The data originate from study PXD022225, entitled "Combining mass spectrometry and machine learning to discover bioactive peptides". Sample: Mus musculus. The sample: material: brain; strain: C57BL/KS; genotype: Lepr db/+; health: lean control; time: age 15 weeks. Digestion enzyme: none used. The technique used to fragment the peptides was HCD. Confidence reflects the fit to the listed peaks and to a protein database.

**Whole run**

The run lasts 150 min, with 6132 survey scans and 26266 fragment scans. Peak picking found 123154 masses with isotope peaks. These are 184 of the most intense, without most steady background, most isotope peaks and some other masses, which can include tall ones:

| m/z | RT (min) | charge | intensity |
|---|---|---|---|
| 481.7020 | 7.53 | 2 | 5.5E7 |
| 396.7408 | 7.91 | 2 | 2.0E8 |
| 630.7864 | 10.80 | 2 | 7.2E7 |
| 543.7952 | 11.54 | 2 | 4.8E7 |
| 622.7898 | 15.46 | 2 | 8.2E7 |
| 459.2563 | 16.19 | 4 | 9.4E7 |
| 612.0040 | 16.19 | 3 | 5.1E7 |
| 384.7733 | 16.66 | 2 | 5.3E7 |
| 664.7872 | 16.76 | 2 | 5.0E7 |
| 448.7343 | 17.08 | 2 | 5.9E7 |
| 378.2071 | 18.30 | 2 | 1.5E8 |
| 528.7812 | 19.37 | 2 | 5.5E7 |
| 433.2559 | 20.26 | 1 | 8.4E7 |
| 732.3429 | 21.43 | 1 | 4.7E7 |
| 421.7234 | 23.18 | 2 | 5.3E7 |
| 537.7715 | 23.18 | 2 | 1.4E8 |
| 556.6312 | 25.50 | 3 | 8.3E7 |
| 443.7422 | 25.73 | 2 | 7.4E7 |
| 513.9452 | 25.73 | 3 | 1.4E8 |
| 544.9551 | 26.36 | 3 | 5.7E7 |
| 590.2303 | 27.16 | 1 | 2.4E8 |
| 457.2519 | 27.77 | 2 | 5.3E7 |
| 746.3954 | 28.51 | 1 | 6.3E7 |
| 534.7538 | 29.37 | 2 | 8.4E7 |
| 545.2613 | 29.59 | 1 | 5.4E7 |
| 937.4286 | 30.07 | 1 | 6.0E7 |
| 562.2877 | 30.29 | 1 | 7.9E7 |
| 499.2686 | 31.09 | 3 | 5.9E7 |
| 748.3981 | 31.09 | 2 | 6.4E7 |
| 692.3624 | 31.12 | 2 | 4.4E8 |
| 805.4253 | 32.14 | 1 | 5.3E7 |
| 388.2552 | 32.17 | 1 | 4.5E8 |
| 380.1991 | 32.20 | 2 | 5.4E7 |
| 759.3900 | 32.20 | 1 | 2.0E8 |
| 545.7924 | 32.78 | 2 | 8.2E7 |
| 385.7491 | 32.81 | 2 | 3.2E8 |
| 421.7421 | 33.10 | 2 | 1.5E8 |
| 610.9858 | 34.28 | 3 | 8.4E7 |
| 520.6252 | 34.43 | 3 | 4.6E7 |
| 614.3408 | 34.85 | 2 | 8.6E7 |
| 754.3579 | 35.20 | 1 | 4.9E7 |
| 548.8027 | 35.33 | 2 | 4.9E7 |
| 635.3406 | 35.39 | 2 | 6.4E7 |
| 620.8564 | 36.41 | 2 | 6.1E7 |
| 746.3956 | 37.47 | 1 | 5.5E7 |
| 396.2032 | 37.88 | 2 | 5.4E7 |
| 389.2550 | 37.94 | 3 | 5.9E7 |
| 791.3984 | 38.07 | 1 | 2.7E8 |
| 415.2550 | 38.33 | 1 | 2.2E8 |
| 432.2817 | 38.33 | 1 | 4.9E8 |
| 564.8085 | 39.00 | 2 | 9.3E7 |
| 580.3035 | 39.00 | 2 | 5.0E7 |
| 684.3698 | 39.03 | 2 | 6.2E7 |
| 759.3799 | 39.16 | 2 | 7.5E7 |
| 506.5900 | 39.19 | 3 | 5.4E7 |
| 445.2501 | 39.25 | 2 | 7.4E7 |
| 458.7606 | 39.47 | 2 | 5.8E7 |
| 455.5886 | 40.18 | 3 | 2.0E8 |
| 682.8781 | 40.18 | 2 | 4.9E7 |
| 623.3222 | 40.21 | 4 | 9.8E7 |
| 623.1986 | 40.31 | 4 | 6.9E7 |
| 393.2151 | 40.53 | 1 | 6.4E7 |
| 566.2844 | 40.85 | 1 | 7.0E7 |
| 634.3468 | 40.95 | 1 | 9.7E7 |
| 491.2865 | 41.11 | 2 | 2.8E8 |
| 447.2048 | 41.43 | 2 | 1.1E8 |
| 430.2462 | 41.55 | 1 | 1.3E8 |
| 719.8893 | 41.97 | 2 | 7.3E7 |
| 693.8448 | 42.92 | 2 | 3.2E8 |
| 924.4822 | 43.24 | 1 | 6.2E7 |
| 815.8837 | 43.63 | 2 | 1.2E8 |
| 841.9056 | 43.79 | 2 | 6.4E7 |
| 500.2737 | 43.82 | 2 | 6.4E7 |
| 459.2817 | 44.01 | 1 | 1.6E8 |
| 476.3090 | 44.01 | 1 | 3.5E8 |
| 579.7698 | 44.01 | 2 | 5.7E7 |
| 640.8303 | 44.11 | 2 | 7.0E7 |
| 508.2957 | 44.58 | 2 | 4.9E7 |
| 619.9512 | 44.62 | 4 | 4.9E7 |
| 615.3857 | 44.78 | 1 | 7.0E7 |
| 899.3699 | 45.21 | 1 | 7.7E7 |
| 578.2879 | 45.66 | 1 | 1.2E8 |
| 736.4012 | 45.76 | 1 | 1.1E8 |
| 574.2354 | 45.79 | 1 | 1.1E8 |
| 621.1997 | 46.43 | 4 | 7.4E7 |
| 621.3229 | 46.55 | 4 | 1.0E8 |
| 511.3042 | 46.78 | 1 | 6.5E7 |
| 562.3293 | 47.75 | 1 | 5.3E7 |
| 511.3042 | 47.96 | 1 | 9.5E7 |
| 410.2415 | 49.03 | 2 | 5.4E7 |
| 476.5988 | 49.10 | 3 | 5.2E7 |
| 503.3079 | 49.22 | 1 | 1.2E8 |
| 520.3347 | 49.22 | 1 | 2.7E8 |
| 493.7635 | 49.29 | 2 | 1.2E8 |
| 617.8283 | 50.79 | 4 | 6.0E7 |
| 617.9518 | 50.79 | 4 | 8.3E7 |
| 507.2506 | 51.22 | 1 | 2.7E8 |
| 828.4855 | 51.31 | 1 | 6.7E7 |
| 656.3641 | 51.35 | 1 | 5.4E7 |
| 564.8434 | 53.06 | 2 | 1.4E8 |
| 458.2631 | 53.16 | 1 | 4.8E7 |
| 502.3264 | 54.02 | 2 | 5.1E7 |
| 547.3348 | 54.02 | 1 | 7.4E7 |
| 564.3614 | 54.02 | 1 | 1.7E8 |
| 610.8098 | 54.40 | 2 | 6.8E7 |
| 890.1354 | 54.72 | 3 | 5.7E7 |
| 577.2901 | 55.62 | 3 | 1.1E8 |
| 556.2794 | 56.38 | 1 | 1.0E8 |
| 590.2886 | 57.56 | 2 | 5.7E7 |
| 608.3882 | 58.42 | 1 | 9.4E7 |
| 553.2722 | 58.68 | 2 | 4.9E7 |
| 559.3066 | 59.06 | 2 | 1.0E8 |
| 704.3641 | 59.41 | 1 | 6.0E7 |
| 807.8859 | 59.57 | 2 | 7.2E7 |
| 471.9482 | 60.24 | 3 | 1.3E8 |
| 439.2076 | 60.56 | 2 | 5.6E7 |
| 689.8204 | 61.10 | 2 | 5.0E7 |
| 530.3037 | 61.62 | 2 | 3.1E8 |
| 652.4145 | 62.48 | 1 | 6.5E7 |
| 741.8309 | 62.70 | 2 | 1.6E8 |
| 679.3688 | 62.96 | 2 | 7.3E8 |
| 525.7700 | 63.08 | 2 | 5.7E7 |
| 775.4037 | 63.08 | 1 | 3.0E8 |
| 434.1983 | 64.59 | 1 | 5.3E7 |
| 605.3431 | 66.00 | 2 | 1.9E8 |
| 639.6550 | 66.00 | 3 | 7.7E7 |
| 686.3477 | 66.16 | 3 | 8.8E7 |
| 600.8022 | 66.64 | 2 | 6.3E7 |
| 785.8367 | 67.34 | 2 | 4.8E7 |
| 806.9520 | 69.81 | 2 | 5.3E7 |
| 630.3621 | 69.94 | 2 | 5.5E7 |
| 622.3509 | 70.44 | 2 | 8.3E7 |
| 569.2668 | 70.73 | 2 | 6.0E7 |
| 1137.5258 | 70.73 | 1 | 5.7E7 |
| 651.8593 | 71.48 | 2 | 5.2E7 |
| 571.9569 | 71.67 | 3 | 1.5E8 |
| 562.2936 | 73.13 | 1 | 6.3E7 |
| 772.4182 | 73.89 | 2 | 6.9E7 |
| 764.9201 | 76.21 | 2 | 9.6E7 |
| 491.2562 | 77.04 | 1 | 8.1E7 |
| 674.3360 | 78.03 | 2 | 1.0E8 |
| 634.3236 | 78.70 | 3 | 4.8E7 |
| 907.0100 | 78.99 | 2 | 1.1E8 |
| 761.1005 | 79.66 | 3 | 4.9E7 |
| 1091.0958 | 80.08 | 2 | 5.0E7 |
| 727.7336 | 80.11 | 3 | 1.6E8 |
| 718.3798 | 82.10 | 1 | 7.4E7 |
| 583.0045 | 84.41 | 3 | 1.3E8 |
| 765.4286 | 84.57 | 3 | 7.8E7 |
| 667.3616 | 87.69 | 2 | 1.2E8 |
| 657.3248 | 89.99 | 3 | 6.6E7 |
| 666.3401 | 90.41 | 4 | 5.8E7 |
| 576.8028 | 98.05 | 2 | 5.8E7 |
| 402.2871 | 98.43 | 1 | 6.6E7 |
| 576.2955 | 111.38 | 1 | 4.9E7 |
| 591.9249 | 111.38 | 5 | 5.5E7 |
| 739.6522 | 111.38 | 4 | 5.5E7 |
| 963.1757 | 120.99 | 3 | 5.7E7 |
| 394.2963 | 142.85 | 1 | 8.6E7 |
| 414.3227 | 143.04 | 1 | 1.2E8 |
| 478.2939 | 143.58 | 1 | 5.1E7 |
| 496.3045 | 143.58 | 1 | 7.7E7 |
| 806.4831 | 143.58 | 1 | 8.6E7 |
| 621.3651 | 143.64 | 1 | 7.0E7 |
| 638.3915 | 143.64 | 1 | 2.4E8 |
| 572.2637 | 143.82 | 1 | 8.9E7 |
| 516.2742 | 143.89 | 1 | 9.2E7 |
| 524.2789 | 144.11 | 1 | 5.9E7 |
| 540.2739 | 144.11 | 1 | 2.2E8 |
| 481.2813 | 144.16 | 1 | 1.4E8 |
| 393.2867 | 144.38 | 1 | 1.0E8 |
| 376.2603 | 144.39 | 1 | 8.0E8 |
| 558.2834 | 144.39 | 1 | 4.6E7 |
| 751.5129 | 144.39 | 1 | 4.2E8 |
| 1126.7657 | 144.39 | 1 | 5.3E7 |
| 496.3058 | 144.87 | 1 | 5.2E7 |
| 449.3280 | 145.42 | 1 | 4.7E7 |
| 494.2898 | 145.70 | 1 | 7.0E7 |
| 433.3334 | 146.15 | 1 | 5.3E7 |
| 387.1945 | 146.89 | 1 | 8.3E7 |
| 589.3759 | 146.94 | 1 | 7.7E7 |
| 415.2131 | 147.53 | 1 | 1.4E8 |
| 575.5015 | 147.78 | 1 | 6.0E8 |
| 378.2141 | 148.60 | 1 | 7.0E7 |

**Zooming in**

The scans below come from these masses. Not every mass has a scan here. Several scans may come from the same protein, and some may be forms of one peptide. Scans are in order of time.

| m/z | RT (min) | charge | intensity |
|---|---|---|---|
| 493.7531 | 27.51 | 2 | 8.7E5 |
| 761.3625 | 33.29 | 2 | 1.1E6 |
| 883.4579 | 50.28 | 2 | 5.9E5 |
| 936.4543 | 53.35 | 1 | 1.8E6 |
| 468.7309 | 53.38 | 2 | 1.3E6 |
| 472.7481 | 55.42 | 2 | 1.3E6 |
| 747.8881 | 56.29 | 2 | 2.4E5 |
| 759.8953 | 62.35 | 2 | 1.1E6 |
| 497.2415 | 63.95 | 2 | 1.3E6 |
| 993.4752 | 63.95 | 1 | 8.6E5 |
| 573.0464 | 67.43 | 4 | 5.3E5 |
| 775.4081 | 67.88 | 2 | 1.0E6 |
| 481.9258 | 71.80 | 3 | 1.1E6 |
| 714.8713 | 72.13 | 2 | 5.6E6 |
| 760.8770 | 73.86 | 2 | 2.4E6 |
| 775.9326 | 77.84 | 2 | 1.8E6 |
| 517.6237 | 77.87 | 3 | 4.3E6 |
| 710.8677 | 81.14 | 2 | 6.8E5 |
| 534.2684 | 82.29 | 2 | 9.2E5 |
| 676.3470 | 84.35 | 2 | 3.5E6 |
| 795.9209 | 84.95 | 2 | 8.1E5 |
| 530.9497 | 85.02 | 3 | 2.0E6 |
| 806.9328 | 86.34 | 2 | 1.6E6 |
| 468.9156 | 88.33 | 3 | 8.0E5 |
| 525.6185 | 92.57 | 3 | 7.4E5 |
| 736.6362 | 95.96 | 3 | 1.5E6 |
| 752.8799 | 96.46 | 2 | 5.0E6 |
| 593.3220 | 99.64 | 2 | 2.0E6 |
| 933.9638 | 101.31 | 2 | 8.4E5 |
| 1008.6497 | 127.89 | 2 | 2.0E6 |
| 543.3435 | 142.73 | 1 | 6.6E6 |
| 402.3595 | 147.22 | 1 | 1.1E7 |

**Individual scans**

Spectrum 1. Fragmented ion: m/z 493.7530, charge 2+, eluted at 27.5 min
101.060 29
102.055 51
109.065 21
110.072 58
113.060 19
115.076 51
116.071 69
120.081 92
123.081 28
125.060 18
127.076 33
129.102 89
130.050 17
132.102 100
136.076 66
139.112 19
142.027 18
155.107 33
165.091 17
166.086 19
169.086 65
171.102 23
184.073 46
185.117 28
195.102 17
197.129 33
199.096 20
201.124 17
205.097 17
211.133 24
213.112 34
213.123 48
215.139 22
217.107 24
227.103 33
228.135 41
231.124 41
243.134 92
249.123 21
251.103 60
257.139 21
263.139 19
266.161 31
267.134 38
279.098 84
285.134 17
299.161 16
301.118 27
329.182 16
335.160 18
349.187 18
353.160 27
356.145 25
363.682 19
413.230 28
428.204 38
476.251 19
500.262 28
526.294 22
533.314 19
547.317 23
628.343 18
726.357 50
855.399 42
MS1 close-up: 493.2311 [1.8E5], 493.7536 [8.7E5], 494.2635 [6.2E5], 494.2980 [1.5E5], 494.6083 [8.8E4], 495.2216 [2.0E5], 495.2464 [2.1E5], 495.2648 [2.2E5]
Ion assignments:
mz,ion
102.06,Imm-E
110.07,Imm-H
120.08,Imm-F
132.10,y1
243.13,y2-18
266.16,b2
299.16,b5^2
356.15,internal PEE
363.68,b6^2
413.23,b3
428.20,b7^2
500.26,b4
726.36,b6
855.40,b7
ID: KHFSPEEL (high)

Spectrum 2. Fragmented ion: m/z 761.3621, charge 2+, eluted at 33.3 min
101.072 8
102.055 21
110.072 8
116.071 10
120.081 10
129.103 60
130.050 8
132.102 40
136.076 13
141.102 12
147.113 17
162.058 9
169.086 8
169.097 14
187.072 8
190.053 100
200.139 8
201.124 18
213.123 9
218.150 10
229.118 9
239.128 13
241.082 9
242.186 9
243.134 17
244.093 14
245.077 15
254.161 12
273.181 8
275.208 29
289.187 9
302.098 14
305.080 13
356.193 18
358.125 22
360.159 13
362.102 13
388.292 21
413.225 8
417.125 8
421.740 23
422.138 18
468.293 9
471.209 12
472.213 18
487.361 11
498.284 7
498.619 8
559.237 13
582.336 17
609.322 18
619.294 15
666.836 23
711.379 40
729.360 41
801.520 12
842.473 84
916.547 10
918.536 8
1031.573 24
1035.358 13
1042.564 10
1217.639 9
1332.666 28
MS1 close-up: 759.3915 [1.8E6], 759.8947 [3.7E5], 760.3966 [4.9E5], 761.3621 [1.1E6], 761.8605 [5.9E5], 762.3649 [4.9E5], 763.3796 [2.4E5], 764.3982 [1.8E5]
Ion assignments:
mz,ion
102.06,Imm-E
129.10,y1-18
147.11,y1
162.06,a1
190.05,b1
241.08,b2-64
275.21,y2
302.10,internal DGE
305.08,b2
362.10,b3
388.29,y3
417.13,internal DGED
487.36,y4
609.32,y11^2
666.84,y12^2
729.36,parent-64^2
801.52,y7
916.55,y8
1031.57,y9
1035.36,b9
1217.64,y11
1332.67,y12
ID: [+42.0106]-M[+15.9949]DGEDDSNLVIKK (high)

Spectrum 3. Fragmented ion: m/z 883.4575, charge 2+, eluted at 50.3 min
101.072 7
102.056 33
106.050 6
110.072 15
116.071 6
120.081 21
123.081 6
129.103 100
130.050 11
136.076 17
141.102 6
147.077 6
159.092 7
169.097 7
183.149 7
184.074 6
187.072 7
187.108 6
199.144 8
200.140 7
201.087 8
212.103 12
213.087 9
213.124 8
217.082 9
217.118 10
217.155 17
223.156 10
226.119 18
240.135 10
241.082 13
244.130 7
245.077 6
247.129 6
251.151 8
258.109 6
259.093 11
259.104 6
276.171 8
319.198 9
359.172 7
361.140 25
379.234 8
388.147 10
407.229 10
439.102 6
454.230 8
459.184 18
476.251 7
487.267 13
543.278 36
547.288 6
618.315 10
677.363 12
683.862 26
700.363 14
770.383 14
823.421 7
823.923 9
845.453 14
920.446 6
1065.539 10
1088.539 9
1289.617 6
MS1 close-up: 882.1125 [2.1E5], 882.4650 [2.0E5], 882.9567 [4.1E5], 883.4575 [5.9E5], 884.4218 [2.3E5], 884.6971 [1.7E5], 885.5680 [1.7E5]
Ion assignments: nothing assigned
ID: unknown

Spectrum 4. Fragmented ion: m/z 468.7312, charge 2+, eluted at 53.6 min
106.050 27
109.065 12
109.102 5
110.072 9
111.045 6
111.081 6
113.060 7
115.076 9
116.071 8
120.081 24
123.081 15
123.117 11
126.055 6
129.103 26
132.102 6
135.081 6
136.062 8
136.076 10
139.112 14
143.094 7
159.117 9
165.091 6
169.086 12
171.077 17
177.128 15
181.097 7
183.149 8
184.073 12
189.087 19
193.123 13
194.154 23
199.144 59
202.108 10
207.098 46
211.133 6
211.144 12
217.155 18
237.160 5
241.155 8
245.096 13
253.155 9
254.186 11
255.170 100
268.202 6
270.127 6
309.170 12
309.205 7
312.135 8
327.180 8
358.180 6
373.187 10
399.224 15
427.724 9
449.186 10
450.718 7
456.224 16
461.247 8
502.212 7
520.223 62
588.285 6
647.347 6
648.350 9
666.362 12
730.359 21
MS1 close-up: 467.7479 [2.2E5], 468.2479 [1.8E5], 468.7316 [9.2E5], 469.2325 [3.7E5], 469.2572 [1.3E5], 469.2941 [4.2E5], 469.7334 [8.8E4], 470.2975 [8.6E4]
Ion assignments:
mz,ion
106.05,y1
120.08,Imm-F
181.10,b2-64
189.09,y2-18
207.10,y2
245.10,b2
373.19,internal PGFA
399.22,y4-18
449.19,b4
456.22,b5-64
502.21,b5-18
520.22,b5
666.36,b7-64
730.36,b7
ID: M[+15.9949]PGFAPLTS (fairly high)

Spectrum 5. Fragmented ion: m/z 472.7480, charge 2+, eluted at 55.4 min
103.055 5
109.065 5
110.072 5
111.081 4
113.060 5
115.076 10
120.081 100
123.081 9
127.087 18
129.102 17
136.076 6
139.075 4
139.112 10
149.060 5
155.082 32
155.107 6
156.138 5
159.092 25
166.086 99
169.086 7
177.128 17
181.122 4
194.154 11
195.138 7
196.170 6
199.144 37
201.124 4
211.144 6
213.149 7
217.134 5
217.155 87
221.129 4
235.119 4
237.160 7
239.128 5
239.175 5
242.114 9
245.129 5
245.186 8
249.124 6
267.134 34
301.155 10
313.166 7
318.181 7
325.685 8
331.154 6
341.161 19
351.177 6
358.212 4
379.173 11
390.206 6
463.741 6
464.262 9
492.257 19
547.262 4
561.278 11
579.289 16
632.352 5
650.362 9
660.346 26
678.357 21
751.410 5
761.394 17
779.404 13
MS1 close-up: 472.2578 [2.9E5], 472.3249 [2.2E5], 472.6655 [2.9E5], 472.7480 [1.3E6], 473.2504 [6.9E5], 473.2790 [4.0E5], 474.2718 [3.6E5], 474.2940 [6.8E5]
Ion assignments:
mz,ion
110.07,Imm-H
120.08,Imm-F
127.09,internal GP-28
155.08,internal GP
166.09,y1
201.12,internal LS
235.12,internal PH
242.11,b3
249.12,y2-18
267.13,y2
351.18,a4
379.17,b4
390.21,b8^2
463.74,parent-18^2
464.26,a5
492.26,b5
561.28,b6-18
579.29,b6
650.36,a7
660.35,b7-18
678.36,b7
751.41,a8
761.39,b8-18
779.40,b8
ID: SGPHLSVTF (fairly high)

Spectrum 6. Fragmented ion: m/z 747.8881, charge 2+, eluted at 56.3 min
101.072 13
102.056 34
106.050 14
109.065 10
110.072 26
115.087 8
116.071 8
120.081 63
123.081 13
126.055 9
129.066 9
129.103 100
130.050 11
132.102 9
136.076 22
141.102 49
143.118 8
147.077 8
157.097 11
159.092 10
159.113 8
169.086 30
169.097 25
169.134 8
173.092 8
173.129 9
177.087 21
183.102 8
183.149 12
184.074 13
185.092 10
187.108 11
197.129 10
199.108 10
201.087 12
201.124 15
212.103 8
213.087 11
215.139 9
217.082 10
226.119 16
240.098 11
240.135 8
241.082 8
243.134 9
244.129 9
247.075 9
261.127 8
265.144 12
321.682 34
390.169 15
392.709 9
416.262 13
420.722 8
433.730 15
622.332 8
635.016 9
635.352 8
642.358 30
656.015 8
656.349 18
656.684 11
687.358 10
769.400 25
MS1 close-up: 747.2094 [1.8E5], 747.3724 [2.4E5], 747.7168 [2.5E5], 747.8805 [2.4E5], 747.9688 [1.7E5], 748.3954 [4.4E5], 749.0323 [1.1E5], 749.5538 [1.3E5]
Ion assignments:
mz,ion
116.07,y1
169.10,y2-18
187.11,y2
240.14,y3-18
656.35,y7
ID: KASPCAPPSVPTTAAP (very low)

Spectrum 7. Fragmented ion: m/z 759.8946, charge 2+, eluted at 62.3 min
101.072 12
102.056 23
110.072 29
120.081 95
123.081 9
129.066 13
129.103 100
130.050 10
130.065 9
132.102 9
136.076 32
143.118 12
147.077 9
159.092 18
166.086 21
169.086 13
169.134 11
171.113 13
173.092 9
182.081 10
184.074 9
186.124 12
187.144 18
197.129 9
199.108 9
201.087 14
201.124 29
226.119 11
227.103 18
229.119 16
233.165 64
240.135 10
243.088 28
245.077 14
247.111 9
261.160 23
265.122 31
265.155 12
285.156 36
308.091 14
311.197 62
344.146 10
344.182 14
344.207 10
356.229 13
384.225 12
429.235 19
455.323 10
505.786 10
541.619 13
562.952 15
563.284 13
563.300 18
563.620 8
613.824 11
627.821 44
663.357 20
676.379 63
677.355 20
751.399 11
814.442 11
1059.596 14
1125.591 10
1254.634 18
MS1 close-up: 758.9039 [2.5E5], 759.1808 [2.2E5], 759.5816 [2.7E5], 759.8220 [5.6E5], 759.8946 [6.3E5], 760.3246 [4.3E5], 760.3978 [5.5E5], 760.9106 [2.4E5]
Ion assignments:
mz,ion
102.06,Imm-E
120.08,Imm-F
166.09,y1
173.09,a2
201.09,b2
265.16,y2
344.15,internal VDE
505.79,b9^2
563.30,b10^2
627.82,b11^2
677.36,b12^2
814.44,b7
1125.59,b10
1254.63,b11
ID: [+42.0106]-ASSKLREPVDEVF (high)

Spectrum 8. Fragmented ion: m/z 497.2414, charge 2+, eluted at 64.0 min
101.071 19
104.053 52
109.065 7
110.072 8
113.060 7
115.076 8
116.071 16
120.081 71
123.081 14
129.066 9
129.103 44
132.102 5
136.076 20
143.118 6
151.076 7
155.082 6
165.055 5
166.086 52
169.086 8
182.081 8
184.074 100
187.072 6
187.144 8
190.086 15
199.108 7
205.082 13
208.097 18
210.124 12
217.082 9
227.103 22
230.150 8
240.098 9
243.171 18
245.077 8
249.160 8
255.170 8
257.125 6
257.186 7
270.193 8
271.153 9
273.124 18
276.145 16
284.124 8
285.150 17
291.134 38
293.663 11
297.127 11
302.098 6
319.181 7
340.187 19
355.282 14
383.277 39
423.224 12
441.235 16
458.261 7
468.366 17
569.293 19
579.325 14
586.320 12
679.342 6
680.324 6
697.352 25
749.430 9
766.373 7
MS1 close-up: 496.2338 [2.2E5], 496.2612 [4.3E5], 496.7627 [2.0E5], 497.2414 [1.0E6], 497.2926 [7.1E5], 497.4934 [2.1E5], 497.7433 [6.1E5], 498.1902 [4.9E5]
Ion assignments:
mz,ion
101.07,Imm-Q
104.05,Imm-M
120.08,Imm-F
166.09,y1
199.11,a2
227.10,b2
297.13,y2
340.19,b3
423.22,b4-18
441.24,b4
569.29,b5
679.34,b6-18
680.32,b6-17
697.35,b6
ID: PELTQQMF (high)

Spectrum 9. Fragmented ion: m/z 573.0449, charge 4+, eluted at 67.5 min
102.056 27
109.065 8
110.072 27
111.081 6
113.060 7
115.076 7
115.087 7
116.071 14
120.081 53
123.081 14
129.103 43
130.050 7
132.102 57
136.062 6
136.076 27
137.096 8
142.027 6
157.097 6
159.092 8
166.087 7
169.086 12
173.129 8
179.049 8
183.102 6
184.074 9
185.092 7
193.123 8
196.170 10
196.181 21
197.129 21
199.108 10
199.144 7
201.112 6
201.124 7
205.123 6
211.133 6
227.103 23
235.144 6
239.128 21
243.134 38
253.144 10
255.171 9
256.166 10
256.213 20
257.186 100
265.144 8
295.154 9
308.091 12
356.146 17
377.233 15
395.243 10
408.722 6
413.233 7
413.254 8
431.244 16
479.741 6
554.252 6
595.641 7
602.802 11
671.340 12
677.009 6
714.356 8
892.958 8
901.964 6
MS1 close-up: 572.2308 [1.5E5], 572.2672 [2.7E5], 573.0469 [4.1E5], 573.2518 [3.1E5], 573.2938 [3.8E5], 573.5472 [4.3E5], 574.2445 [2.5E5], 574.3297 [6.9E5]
Ion assignments:
mz,ion
102.06,a1
110.07,Imm-H
120.08,Imm-F
132.10,y1
243.13,y2-18
265.14,b4^2
356.15,b3-17
413.23,internal KHF
479.74,b8-18^2
602.80,b10^2
677.01,b17^3
714.36,y12^2
892.96,b15-18^2
901.96,b15^2
ID: EKDRFSVNLDVKHFSPEEL (fairly high)

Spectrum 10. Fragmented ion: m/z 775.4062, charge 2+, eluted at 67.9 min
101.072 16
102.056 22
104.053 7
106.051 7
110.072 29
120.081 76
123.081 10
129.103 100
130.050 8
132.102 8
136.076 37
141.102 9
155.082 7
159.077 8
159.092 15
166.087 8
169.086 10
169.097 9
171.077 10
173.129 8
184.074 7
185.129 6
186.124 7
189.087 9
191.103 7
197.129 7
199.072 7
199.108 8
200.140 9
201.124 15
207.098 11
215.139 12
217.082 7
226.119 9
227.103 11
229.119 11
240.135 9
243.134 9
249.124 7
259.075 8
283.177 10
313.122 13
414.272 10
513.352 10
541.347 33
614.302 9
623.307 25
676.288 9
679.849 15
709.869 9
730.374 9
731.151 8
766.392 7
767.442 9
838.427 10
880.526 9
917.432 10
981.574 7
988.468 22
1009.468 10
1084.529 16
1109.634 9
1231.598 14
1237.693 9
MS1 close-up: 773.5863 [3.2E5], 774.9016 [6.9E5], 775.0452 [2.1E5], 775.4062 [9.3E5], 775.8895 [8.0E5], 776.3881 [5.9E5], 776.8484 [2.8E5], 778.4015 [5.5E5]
Ion assignments:
mz,ion
101.07,Imm-Q
102.06,Imm-E
104.05,Imm-M
120.08,Imm-F
166.09,y1
249.12,y2-64
313.12,y2
513.35,a5
541.35,b5
767.44,b7
880.53,b8
981.57,b9
1009.47,y8
1109.63,b10
1237.69,b11
ID: RALTVPELTQQM[+15.9949]F (high)

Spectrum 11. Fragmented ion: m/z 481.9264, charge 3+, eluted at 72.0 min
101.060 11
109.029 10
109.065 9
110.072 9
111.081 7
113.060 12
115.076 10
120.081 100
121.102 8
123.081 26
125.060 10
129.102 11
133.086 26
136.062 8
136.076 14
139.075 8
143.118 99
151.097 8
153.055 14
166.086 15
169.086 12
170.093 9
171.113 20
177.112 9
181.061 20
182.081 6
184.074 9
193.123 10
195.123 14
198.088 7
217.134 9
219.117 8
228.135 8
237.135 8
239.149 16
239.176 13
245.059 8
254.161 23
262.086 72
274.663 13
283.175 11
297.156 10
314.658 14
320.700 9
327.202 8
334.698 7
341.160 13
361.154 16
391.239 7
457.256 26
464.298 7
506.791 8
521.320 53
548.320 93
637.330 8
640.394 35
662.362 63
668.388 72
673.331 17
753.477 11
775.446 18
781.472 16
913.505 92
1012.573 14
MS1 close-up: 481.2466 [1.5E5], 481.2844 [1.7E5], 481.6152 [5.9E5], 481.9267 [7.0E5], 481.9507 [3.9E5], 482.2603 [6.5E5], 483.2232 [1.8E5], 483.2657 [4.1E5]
Ion assignments:
mz,ion
110.07,Imm-H
120.08,Imm-F
143.12,a2
166.09,y1
171.11,b2
361.15,internal VNM[+15.9949]
457.26,y7^2
506.79,y8^2
637.33,y10^2
913.51,y7
1012.57,y8
ID: AVNM[+15.9949]VPFPRLHF (fairly high)
Probably mixed in: RPPLGFLNPRLY, charge 3, m/z 481.62; its peaks: y1 182.08, b2 254.16, b4 464.30, b5 521.32, y4 548.32, y5 662.36, b6 668.39, y6 775.45, b7 781.47

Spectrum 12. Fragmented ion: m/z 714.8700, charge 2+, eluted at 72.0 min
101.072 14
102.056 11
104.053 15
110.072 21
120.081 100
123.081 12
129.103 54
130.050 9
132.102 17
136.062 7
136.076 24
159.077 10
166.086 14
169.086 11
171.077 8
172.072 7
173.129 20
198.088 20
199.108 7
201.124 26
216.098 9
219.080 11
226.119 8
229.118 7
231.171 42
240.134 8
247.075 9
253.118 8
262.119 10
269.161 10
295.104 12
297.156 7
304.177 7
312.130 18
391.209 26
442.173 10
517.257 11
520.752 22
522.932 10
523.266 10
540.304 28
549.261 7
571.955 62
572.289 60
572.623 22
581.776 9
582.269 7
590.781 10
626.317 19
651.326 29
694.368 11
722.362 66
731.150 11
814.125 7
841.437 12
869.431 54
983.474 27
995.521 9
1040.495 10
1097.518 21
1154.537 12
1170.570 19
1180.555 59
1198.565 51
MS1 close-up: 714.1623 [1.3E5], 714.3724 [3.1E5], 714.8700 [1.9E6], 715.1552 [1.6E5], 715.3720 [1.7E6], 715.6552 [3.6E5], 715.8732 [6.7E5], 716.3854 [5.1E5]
Ion assignments:
mz,ion
120.08,Imm-F
132.10,y1
136.08,Imm-Y
159.08,internal GT
172.07,internal NG
173.13,internal TV-28
198.09,internal GGT-18
201.12,internal TV
216.10,internal GGT
231.17,y2
262.12,internal FN
304.18,b2
391.21,b3
520.75,b9^2
549.26,b10^2
590.78,b11-18^2
651.33,b5
694.37,a6
722.36,b6
841.44,a7
869.43,b7
983.47,b8
1040.50,b9
1097.52,b10
1170.57,a11
1180.56,b11-18
1198.57,b11
ID: RFSPYAFNGGTVL (high)

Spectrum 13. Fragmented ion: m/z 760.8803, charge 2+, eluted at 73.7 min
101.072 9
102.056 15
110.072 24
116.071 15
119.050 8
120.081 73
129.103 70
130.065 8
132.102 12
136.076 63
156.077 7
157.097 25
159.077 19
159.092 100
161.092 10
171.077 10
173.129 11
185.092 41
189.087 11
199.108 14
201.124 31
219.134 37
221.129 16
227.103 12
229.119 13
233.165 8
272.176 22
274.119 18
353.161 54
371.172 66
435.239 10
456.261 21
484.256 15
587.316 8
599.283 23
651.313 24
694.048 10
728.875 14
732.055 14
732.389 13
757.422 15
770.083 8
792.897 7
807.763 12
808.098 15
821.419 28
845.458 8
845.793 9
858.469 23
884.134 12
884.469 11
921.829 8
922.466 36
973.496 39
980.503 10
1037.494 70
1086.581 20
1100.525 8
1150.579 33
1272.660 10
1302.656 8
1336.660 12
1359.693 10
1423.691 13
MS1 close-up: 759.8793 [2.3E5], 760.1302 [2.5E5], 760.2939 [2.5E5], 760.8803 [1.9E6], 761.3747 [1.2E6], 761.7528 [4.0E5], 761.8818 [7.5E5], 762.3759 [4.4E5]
Ion assignments:
mz,ion
102.06,Imm-E
132.10,y1
157.10,a2
159.08,internal TG
159.09,Imm-W
173.13,internal LS-28
185.09,b2
201.12,internal LS
229.12,internal ID
274.12,internal SW
353.16,b3-18
371.17,b3
435.24,y3
456.26,a4
484.26,b4
587.32,y5-64
599.28,b5
651.31,y5
728.88,parent-64^2
757.42,y7-64
821.42,y7
858.47,y8-64
922.47,y8
973.50,y9-64
1037.49,y9
1086.58,y10-64
1150.58,y10
1272.66,y11-64
1336.66,y11
1359.69,y12-64
1423.69,y12
ID: PSWIDTGLSEM[+15.9949]RL (high)

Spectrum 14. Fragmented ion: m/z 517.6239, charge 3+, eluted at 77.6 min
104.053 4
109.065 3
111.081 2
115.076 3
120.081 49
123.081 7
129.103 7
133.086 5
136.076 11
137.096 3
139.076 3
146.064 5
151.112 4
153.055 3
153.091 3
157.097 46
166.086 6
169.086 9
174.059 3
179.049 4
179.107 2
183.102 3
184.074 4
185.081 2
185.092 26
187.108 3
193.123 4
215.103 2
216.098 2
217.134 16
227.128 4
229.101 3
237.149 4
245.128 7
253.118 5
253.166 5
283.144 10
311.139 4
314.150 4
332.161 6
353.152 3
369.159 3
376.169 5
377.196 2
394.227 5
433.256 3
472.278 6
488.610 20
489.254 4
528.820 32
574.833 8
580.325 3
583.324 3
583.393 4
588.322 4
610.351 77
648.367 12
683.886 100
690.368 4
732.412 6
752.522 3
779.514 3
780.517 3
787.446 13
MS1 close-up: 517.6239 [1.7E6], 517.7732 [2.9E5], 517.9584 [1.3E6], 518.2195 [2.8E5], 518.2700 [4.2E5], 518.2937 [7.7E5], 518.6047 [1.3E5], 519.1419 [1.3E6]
Ion assignments:
mz,ion
120.08,Imm-F
136.08,Imm-Y
157.10,a2
185.09,b2
217.13,internal PF-28
245.13,internal PF
283.14,internal FY-28
311.14,internal FY
314.15,b3-18
332.16,b3
394.23,y7^2
433.26,internal YLR
472.28,y8^2
488.61,y12^3
528.82,y9^2
580.33,internal FYLR
610.35,y10^2
683.89,y11^2
732.41,y12^2
787.45,y7
ID: SPFYLRPPSFLRA (high)

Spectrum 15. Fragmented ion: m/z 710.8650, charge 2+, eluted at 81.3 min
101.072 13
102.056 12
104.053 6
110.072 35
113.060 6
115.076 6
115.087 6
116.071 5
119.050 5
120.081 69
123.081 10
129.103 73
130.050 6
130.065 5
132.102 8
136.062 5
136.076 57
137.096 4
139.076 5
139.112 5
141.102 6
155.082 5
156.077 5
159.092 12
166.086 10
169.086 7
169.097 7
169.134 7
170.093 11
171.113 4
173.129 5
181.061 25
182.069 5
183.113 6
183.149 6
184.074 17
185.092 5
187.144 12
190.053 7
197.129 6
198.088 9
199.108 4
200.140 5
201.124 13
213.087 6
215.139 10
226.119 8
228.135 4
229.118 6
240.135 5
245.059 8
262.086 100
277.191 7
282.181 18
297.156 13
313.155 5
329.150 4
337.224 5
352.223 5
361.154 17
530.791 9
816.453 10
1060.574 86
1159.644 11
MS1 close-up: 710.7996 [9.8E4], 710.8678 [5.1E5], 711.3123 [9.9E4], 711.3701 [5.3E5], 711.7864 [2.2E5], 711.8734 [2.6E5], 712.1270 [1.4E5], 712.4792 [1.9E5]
Ion assignments:
mz,ion
104.05,Imm-M
110.07,Imm-H
120.08,Imm-F
166.09,y1
169.13,internal VP-28
197.13,internal VP
198.09,b2-64
245.06,b2-17
262.09,b2
297.16,b3-64
313.16,y2
361.15,b3
530.79,y8^2
816.45,y6
1060.57,y8
1159.64,y9
ID: NM[+15.9949]VPFPRLHFF (high)

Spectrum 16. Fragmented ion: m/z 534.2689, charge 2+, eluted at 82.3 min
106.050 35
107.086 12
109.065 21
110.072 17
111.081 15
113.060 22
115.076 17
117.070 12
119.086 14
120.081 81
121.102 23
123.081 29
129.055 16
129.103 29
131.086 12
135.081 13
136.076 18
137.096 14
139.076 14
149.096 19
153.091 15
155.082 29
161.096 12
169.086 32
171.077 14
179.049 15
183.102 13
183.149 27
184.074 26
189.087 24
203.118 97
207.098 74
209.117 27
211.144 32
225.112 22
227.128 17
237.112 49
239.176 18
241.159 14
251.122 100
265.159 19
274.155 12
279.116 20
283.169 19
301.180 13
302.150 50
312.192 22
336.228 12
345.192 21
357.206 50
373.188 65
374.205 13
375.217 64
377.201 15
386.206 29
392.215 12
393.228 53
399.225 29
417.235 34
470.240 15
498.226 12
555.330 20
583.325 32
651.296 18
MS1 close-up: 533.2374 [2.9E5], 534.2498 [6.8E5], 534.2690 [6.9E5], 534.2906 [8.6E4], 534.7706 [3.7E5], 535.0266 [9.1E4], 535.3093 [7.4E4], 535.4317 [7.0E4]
Relative to scan 4, this peptide measures about 131.08 Da heavier. Recurring here: that scan's y1 and y2. Shifted by that mass: that scan's b5 to 651.30 (b6 here).
Ion assignments:
mz,ion
106.05,y1
120.08,Imm-F
189.09,y2-18
207.10,y2
251.12,a2
279.12,b2
302.15,internal PGF
312.19,internal PLT
373.19,internal PGFA
399.23,y4-18
417.24,y4
470.24,internal PGFAP
583.33,internal PGFAPL
651.30,b6
ID: FMPGFAPLTS (fairly high)

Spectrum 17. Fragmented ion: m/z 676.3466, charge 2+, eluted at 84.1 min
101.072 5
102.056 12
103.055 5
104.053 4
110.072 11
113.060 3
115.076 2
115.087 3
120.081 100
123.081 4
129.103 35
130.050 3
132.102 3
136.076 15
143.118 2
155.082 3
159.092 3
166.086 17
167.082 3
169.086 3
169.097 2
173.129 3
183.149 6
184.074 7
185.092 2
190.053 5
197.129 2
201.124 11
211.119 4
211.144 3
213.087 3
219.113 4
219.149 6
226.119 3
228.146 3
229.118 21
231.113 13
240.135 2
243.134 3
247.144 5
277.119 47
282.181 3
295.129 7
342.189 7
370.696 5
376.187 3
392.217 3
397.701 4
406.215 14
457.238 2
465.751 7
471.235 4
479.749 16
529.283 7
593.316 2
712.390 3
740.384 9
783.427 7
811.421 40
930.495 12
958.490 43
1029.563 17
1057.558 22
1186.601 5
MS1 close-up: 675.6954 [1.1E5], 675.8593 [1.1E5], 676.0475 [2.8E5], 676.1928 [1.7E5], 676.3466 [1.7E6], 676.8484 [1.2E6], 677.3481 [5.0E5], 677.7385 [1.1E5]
Ion assignments:
mz,ion
102.06,Imm-E
120.08,Imm-F
155.08,internal PG
166.09,y1
201.12,internal VE-28
211.12,b2-17
219.11,internal FA
219.15,internal FV-28
228.15,b2
229.12,internal VE
247.14,internal FV
277.12,y2-18
295.13,y2
342.19,b3
370.70,b7^2
376.19,y3-18
397.70,b8-17^2
406.22,b8^2
471.24,b9-17^2
479.75,b9^2
529.28,b10^2
593.32,b6
712.39,a7
740.38,b7
783.43,a8
811.42,b8
930.50,a9
958.49,b9
1029.56,a10
1057.56,b10
1186.60,b11
ID: ARNPPGFAFVEF (high)

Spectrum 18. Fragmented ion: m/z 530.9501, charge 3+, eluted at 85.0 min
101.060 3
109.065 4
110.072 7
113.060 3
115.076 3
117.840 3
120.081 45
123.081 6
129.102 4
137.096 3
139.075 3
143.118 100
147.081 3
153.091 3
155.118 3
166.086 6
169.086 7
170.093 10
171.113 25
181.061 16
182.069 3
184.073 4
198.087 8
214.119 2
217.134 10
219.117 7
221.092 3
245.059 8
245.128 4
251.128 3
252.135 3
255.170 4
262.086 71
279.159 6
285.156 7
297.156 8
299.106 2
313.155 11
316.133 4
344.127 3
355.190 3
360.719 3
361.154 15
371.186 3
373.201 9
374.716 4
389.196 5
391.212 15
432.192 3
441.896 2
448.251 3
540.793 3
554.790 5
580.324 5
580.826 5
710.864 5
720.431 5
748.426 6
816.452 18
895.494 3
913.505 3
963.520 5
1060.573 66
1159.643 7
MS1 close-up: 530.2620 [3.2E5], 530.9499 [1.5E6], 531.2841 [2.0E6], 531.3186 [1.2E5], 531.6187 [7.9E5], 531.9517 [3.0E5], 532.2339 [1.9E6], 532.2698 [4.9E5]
Compared with scan 11, the neutral mass is about 147.07 Da heavier. Shared peaks include scan 11's b2 and y1. Moved by the same mass, divided by the ion's charge: that scan's y7 to 1060.57 (y8 here), y8 to 1159.64 (y9 here), y8^2 to 580.32 (y9^2 here), y10^2 to 710.86 (y11^2 here).
Ion assignments:
mz,ion
110.07,Imm-H
120.08,Imm-F
143.12,a2
166.09,y1
171.11,b2
214.12,internal VN
217.13,internal PF-28
245.13,internal PF
262.09,internal NM[+15.9949]
285.16,b3
313.16,y2
361.15,internal VNM[+15.9949]
432.19,b4
580.32,y9^2
580.83,y9^2+i
710.86,y11^2
748.43,internal PFPRLH
816.45,y6
963.52,y7
1060.57,y8
1159.64,y9
ID: AVNM[+15.9949]VPFPRLHFF (high)

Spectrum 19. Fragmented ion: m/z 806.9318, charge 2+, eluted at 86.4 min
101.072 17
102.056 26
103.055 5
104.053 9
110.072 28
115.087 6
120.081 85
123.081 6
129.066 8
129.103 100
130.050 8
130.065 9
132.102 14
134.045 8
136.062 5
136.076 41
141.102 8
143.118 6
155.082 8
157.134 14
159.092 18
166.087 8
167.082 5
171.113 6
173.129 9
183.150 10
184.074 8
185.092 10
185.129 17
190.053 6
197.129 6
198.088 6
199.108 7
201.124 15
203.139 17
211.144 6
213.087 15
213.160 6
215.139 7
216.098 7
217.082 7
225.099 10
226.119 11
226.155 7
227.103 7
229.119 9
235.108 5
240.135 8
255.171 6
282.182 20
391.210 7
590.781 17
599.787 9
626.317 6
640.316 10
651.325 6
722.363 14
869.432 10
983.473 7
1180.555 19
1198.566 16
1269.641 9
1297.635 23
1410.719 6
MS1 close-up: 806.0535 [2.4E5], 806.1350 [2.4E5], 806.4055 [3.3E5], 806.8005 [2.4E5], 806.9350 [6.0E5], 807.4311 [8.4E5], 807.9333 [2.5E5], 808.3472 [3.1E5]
Relative to scan 12, this peptide measures about 184.12 Da heavier. The peaks in common include scan 12's b3, b5, b6, b7, b8, b11 and y1.
Ion assignments:
mz,ion
120.08,Imm-F
132.10,y1
136.08,Imm-Y
185.13,y2-18
198.09,internal GGT-18
203.14,y2
216.10,internal GGT
391.21,b3
590.78,b11-18^2
599.79,b11^2
640.32,b12-18^2
651.33,b5
722.36,b6
869.43,b7
983.47,b8
1180.56,b11-18
1198.57,b11
1269.64,a12
1297.64,b12
1410.72,b13
ID: RFSPYAFNGGTVLAI (high)

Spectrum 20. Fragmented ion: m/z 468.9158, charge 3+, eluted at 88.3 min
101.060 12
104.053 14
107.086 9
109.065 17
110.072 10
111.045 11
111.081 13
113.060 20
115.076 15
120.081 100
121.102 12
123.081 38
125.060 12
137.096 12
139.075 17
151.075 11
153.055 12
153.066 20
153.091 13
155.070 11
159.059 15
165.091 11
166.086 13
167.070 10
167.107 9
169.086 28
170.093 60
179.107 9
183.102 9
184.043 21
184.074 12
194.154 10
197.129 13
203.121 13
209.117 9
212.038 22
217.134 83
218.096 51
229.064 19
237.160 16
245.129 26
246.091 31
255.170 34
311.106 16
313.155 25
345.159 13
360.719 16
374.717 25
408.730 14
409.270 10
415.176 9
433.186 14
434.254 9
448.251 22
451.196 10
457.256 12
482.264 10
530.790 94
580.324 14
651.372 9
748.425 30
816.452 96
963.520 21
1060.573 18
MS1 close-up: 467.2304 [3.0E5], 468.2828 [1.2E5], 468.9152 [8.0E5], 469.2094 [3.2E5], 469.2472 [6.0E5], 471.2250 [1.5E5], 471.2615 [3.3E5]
Compared with scan 15, the neutral mass is about 15.99 Da lighter. Shared peaks include that scan's y1, y2, y6, y8 and y8^2. Shifted by that mass: scan 15's b2 to 246.09, b3 to 345.16.
Ion assignments:
mz,ion
104.05,Imm-M
110.07,Imm-H
120.08,Imm-F
166.09,y1
218.10,a2
229.06,b2-17
246.09,b2
313.16,y2
345.16,b3
408.73,y6^2
482.26,y7^2
530.79,y8^2
580.32,y9^2
651.37,internal PRLHF
748.43,internal PFPRLH
816.45,y6
963.52,y7
1060.57,y8
ID: NMVPFPRLHFF (high)

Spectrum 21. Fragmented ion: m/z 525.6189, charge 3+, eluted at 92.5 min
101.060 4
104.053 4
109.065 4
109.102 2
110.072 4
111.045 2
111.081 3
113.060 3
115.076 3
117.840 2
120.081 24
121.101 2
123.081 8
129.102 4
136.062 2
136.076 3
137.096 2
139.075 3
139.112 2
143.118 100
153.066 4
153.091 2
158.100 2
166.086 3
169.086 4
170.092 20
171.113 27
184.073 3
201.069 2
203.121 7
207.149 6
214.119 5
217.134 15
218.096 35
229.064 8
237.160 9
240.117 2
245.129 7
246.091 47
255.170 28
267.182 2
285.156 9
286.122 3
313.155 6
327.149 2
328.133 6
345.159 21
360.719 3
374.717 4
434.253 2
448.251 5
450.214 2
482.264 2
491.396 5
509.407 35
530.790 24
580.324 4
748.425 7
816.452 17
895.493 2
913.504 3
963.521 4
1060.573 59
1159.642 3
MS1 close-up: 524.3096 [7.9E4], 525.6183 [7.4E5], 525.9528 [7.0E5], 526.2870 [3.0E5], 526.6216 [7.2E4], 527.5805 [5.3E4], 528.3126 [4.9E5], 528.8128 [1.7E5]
Compared with scan 18, the neutral mass is about 15.99 Da lighter. Recurring here: scan 18's b3, y1, y2, y6, y7, y8, y9 and y9^2.
Ion assignments:
mz,ion
104.05,Imm-M
110.07,Imm-H
120.08,Imm-F
143.12,a2
166.09,y1
171.11,b2
214.12,internal VN
217.13,internal PF-28
218.10,internal NM-28
245.13,internal PF
246.09,internal NM
285.16,b3
313.16,y2
345.16,internal VNM
450.21,y3
482.26,y7^2
530.79,y8^2
580.32,y9^2
748.43,internal PFPRLH
816.45,y6
963.52,y7
1060.57,y8
1159.64,y9
ID: AVNMVPFPRLHFF (high)

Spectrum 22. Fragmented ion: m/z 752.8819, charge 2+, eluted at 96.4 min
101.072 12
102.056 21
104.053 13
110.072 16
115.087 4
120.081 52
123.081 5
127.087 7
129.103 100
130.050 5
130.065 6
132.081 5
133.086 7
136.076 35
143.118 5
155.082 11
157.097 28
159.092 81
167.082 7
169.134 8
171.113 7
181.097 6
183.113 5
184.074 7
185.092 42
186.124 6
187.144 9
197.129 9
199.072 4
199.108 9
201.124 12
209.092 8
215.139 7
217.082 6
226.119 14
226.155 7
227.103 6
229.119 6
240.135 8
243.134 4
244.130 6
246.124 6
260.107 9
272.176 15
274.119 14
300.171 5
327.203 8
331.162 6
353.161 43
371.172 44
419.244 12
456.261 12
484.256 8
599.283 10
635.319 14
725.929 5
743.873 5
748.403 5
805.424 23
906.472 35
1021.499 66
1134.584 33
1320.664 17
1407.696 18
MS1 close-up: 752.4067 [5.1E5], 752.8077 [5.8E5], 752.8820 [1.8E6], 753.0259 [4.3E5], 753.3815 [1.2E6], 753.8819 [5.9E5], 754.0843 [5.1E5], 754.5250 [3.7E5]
Compared with scan 13, the neutral mass is about 16.00 Da lighter. Recurring here: scan 13's b2, b3, b4 and b5. Moved by the same mass: that scan's y3 to 419.24, y5 to 635.32, y7 to 805.42, y8 to 906.47, y9 to 1021.50.
Ion assignments:
mz,ion
102.06,Imm-E
104.05,Imm-M
143.12,internal GL-28
157.10,a2
159.09,Imm-W
167.08,b2-18
171.11,internal GL
183.11,internal LS-18
185.09,b2
199.07,internal DT-18
201.12,internal LS
217.08,internal DT
229.12,internal ID
246.12,internal SW-28
272.18,internal WI-28
274.12,internal SW
300.17,internal WI
353.16,b3-18
371.17,b3
419.24,y3
456.26,a4
484.26,b4
599.28,b5
635.32,y5
743.87,parent-18^2
748.40,y6
805.42,y7
906.47,y8
1021.50,y9
1134.58,y10
1320.66,y11
1407.70,y12
ID: PSWIDTGLSEMRL (high)

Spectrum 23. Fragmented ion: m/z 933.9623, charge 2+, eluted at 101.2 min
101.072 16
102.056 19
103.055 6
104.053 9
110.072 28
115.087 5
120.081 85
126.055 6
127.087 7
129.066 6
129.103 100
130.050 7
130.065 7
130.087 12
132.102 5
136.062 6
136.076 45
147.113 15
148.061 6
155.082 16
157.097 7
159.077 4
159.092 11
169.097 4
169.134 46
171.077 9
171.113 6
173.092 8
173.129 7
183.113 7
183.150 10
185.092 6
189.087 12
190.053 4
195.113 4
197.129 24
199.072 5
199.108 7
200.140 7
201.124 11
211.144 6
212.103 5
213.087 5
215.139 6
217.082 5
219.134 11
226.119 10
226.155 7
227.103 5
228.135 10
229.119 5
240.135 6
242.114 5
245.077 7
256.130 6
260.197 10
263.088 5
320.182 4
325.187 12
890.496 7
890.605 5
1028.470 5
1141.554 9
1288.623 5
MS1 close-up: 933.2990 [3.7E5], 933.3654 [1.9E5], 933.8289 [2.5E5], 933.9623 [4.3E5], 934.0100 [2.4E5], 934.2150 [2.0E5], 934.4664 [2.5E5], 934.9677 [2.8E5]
Ion assignments:
mz,ion
102.06,Imm-E
110.07,Imm-H
120.08,Imm-F
132.10,y1
201.12,y2-18
219.13,y2
320.18,y3
1028.47,b9
1141.55,b10
1288.62,b11
ID: FGEHLLESDLFSTATSL (fairly high)

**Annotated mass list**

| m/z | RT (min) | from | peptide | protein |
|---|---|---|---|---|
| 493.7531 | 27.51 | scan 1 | KHFSPEEL | Cryab |
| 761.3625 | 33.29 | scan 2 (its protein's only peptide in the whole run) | [+42.0106]-M[+15.9949]DGEDDSNLVIKK | Psme3ip1 (rests on one peptide) |
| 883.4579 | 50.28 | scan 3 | unassigned | - |
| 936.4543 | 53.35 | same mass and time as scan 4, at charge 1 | M[+15.9949]PGFAPLTS | Tubb2a (or a close relative) |
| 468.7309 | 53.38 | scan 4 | M[+15.9949]PGFAPLTS | Tubb2a (or a close relative) |
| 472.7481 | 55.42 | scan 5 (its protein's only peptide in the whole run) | SGPHLSVTF | Mlc1 (rests on one peptide) |
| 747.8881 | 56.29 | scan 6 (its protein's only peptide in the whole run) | KASPCAPPSVPTTAAP (only a guess) | Rprd2, if the peptide is right (rests on one peptide) |
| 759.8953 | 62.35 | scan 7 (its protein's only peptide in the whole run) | [+42.0106]-ASSKLREPVDEVF | Samd14 (rests on one peptide) |
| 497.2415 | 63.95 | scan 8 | PELTQQMF | Tubb2a (or a close relative) |
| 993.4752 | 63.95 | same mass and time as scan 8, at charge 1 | PELTQQMF | Tubb2a (or a close relative) |
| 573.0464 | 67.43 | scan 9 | EKDRFSVNLDVKHFSPEEL | Cryab |
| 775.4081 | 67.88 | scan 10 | RALTVPELTQQM[+15.9949]F | Tubb2a (or a close relative) |
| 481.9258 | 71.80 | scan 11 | AVNM[+15.9949]VPFPRLHF | Tubb2a (or a close relative) |
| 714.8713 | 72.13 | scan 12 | RFSPYAFNGGTVL | Psmb1 |
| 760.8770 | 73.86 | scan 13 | PSWIDTGLSEM[+15.9949]RL | Cryab |
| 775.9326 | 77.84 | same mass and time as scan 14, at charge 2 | SPFYLRPPSFLRA | Cryab |
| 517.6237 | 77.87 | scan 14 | SPFYLRPPSFLRA | Cryab |
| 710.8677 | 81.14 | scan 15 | NM[+15.9949]VPFPRLHFF | Tubb2a (or a close relative) |
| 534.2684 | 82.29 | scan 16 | FMPGFAPLTS | Tubb2a (or a close relative) |
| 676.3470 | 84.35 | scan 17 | ARNPPGFAFVEF | Srsf3 (or a close relative) |
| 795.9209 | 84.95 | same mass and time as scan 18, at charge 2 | AVNM[+15.9949]VPFPRLHFF | Tubb2a (or a close relative) |
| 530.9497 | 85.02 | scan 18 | AVNM[+15.9949]VPFPRLHFF | Tubb2a (or a close relative) |
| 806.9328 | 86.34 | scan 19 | RFSPYAFNGGTVLAI | Psmb1 |
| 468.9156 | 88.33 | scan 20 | NMVPFPRLHFF | Tubb2a (or a close relative) |
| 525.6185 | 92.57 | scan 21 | AVNMVPFPRLHFF | Tubb2a (or a close relative) |
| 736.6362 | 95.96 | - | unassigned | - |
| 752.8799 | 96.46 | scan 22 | PSWIDTGLSEMRL | Cryab |
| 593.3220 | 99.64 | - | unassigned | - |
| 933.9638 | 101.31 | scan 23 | FGEHLLESDLFSTATSL | Cryab |
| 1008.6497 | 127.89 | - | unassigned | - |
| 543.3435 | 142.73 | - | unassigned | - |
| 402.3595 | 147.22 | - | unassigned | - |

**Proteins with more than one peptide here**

- Scans 1, 9, 13, 14, 22 and 23: 5 peptides of Alpha-crystallin B chain (Cryab, P23927). These scans cover residues 28-89 of its 175 residues.
- Scans 4, 8, 10, 11, 15, 16, 18, 20 and 21: 7 peptides of Tubulin beta-2A chain (Tubb2a, Q7TMM9). These scans cover residues 254-275 and 282-294 of its 445 residues. Each could also come from a close relative.
- Scans 12 and 19: 2 peptides of Proteasome subunit beta type-1 (Psmb1, O09061). These scans cover residues 28-42 of its 240 residues.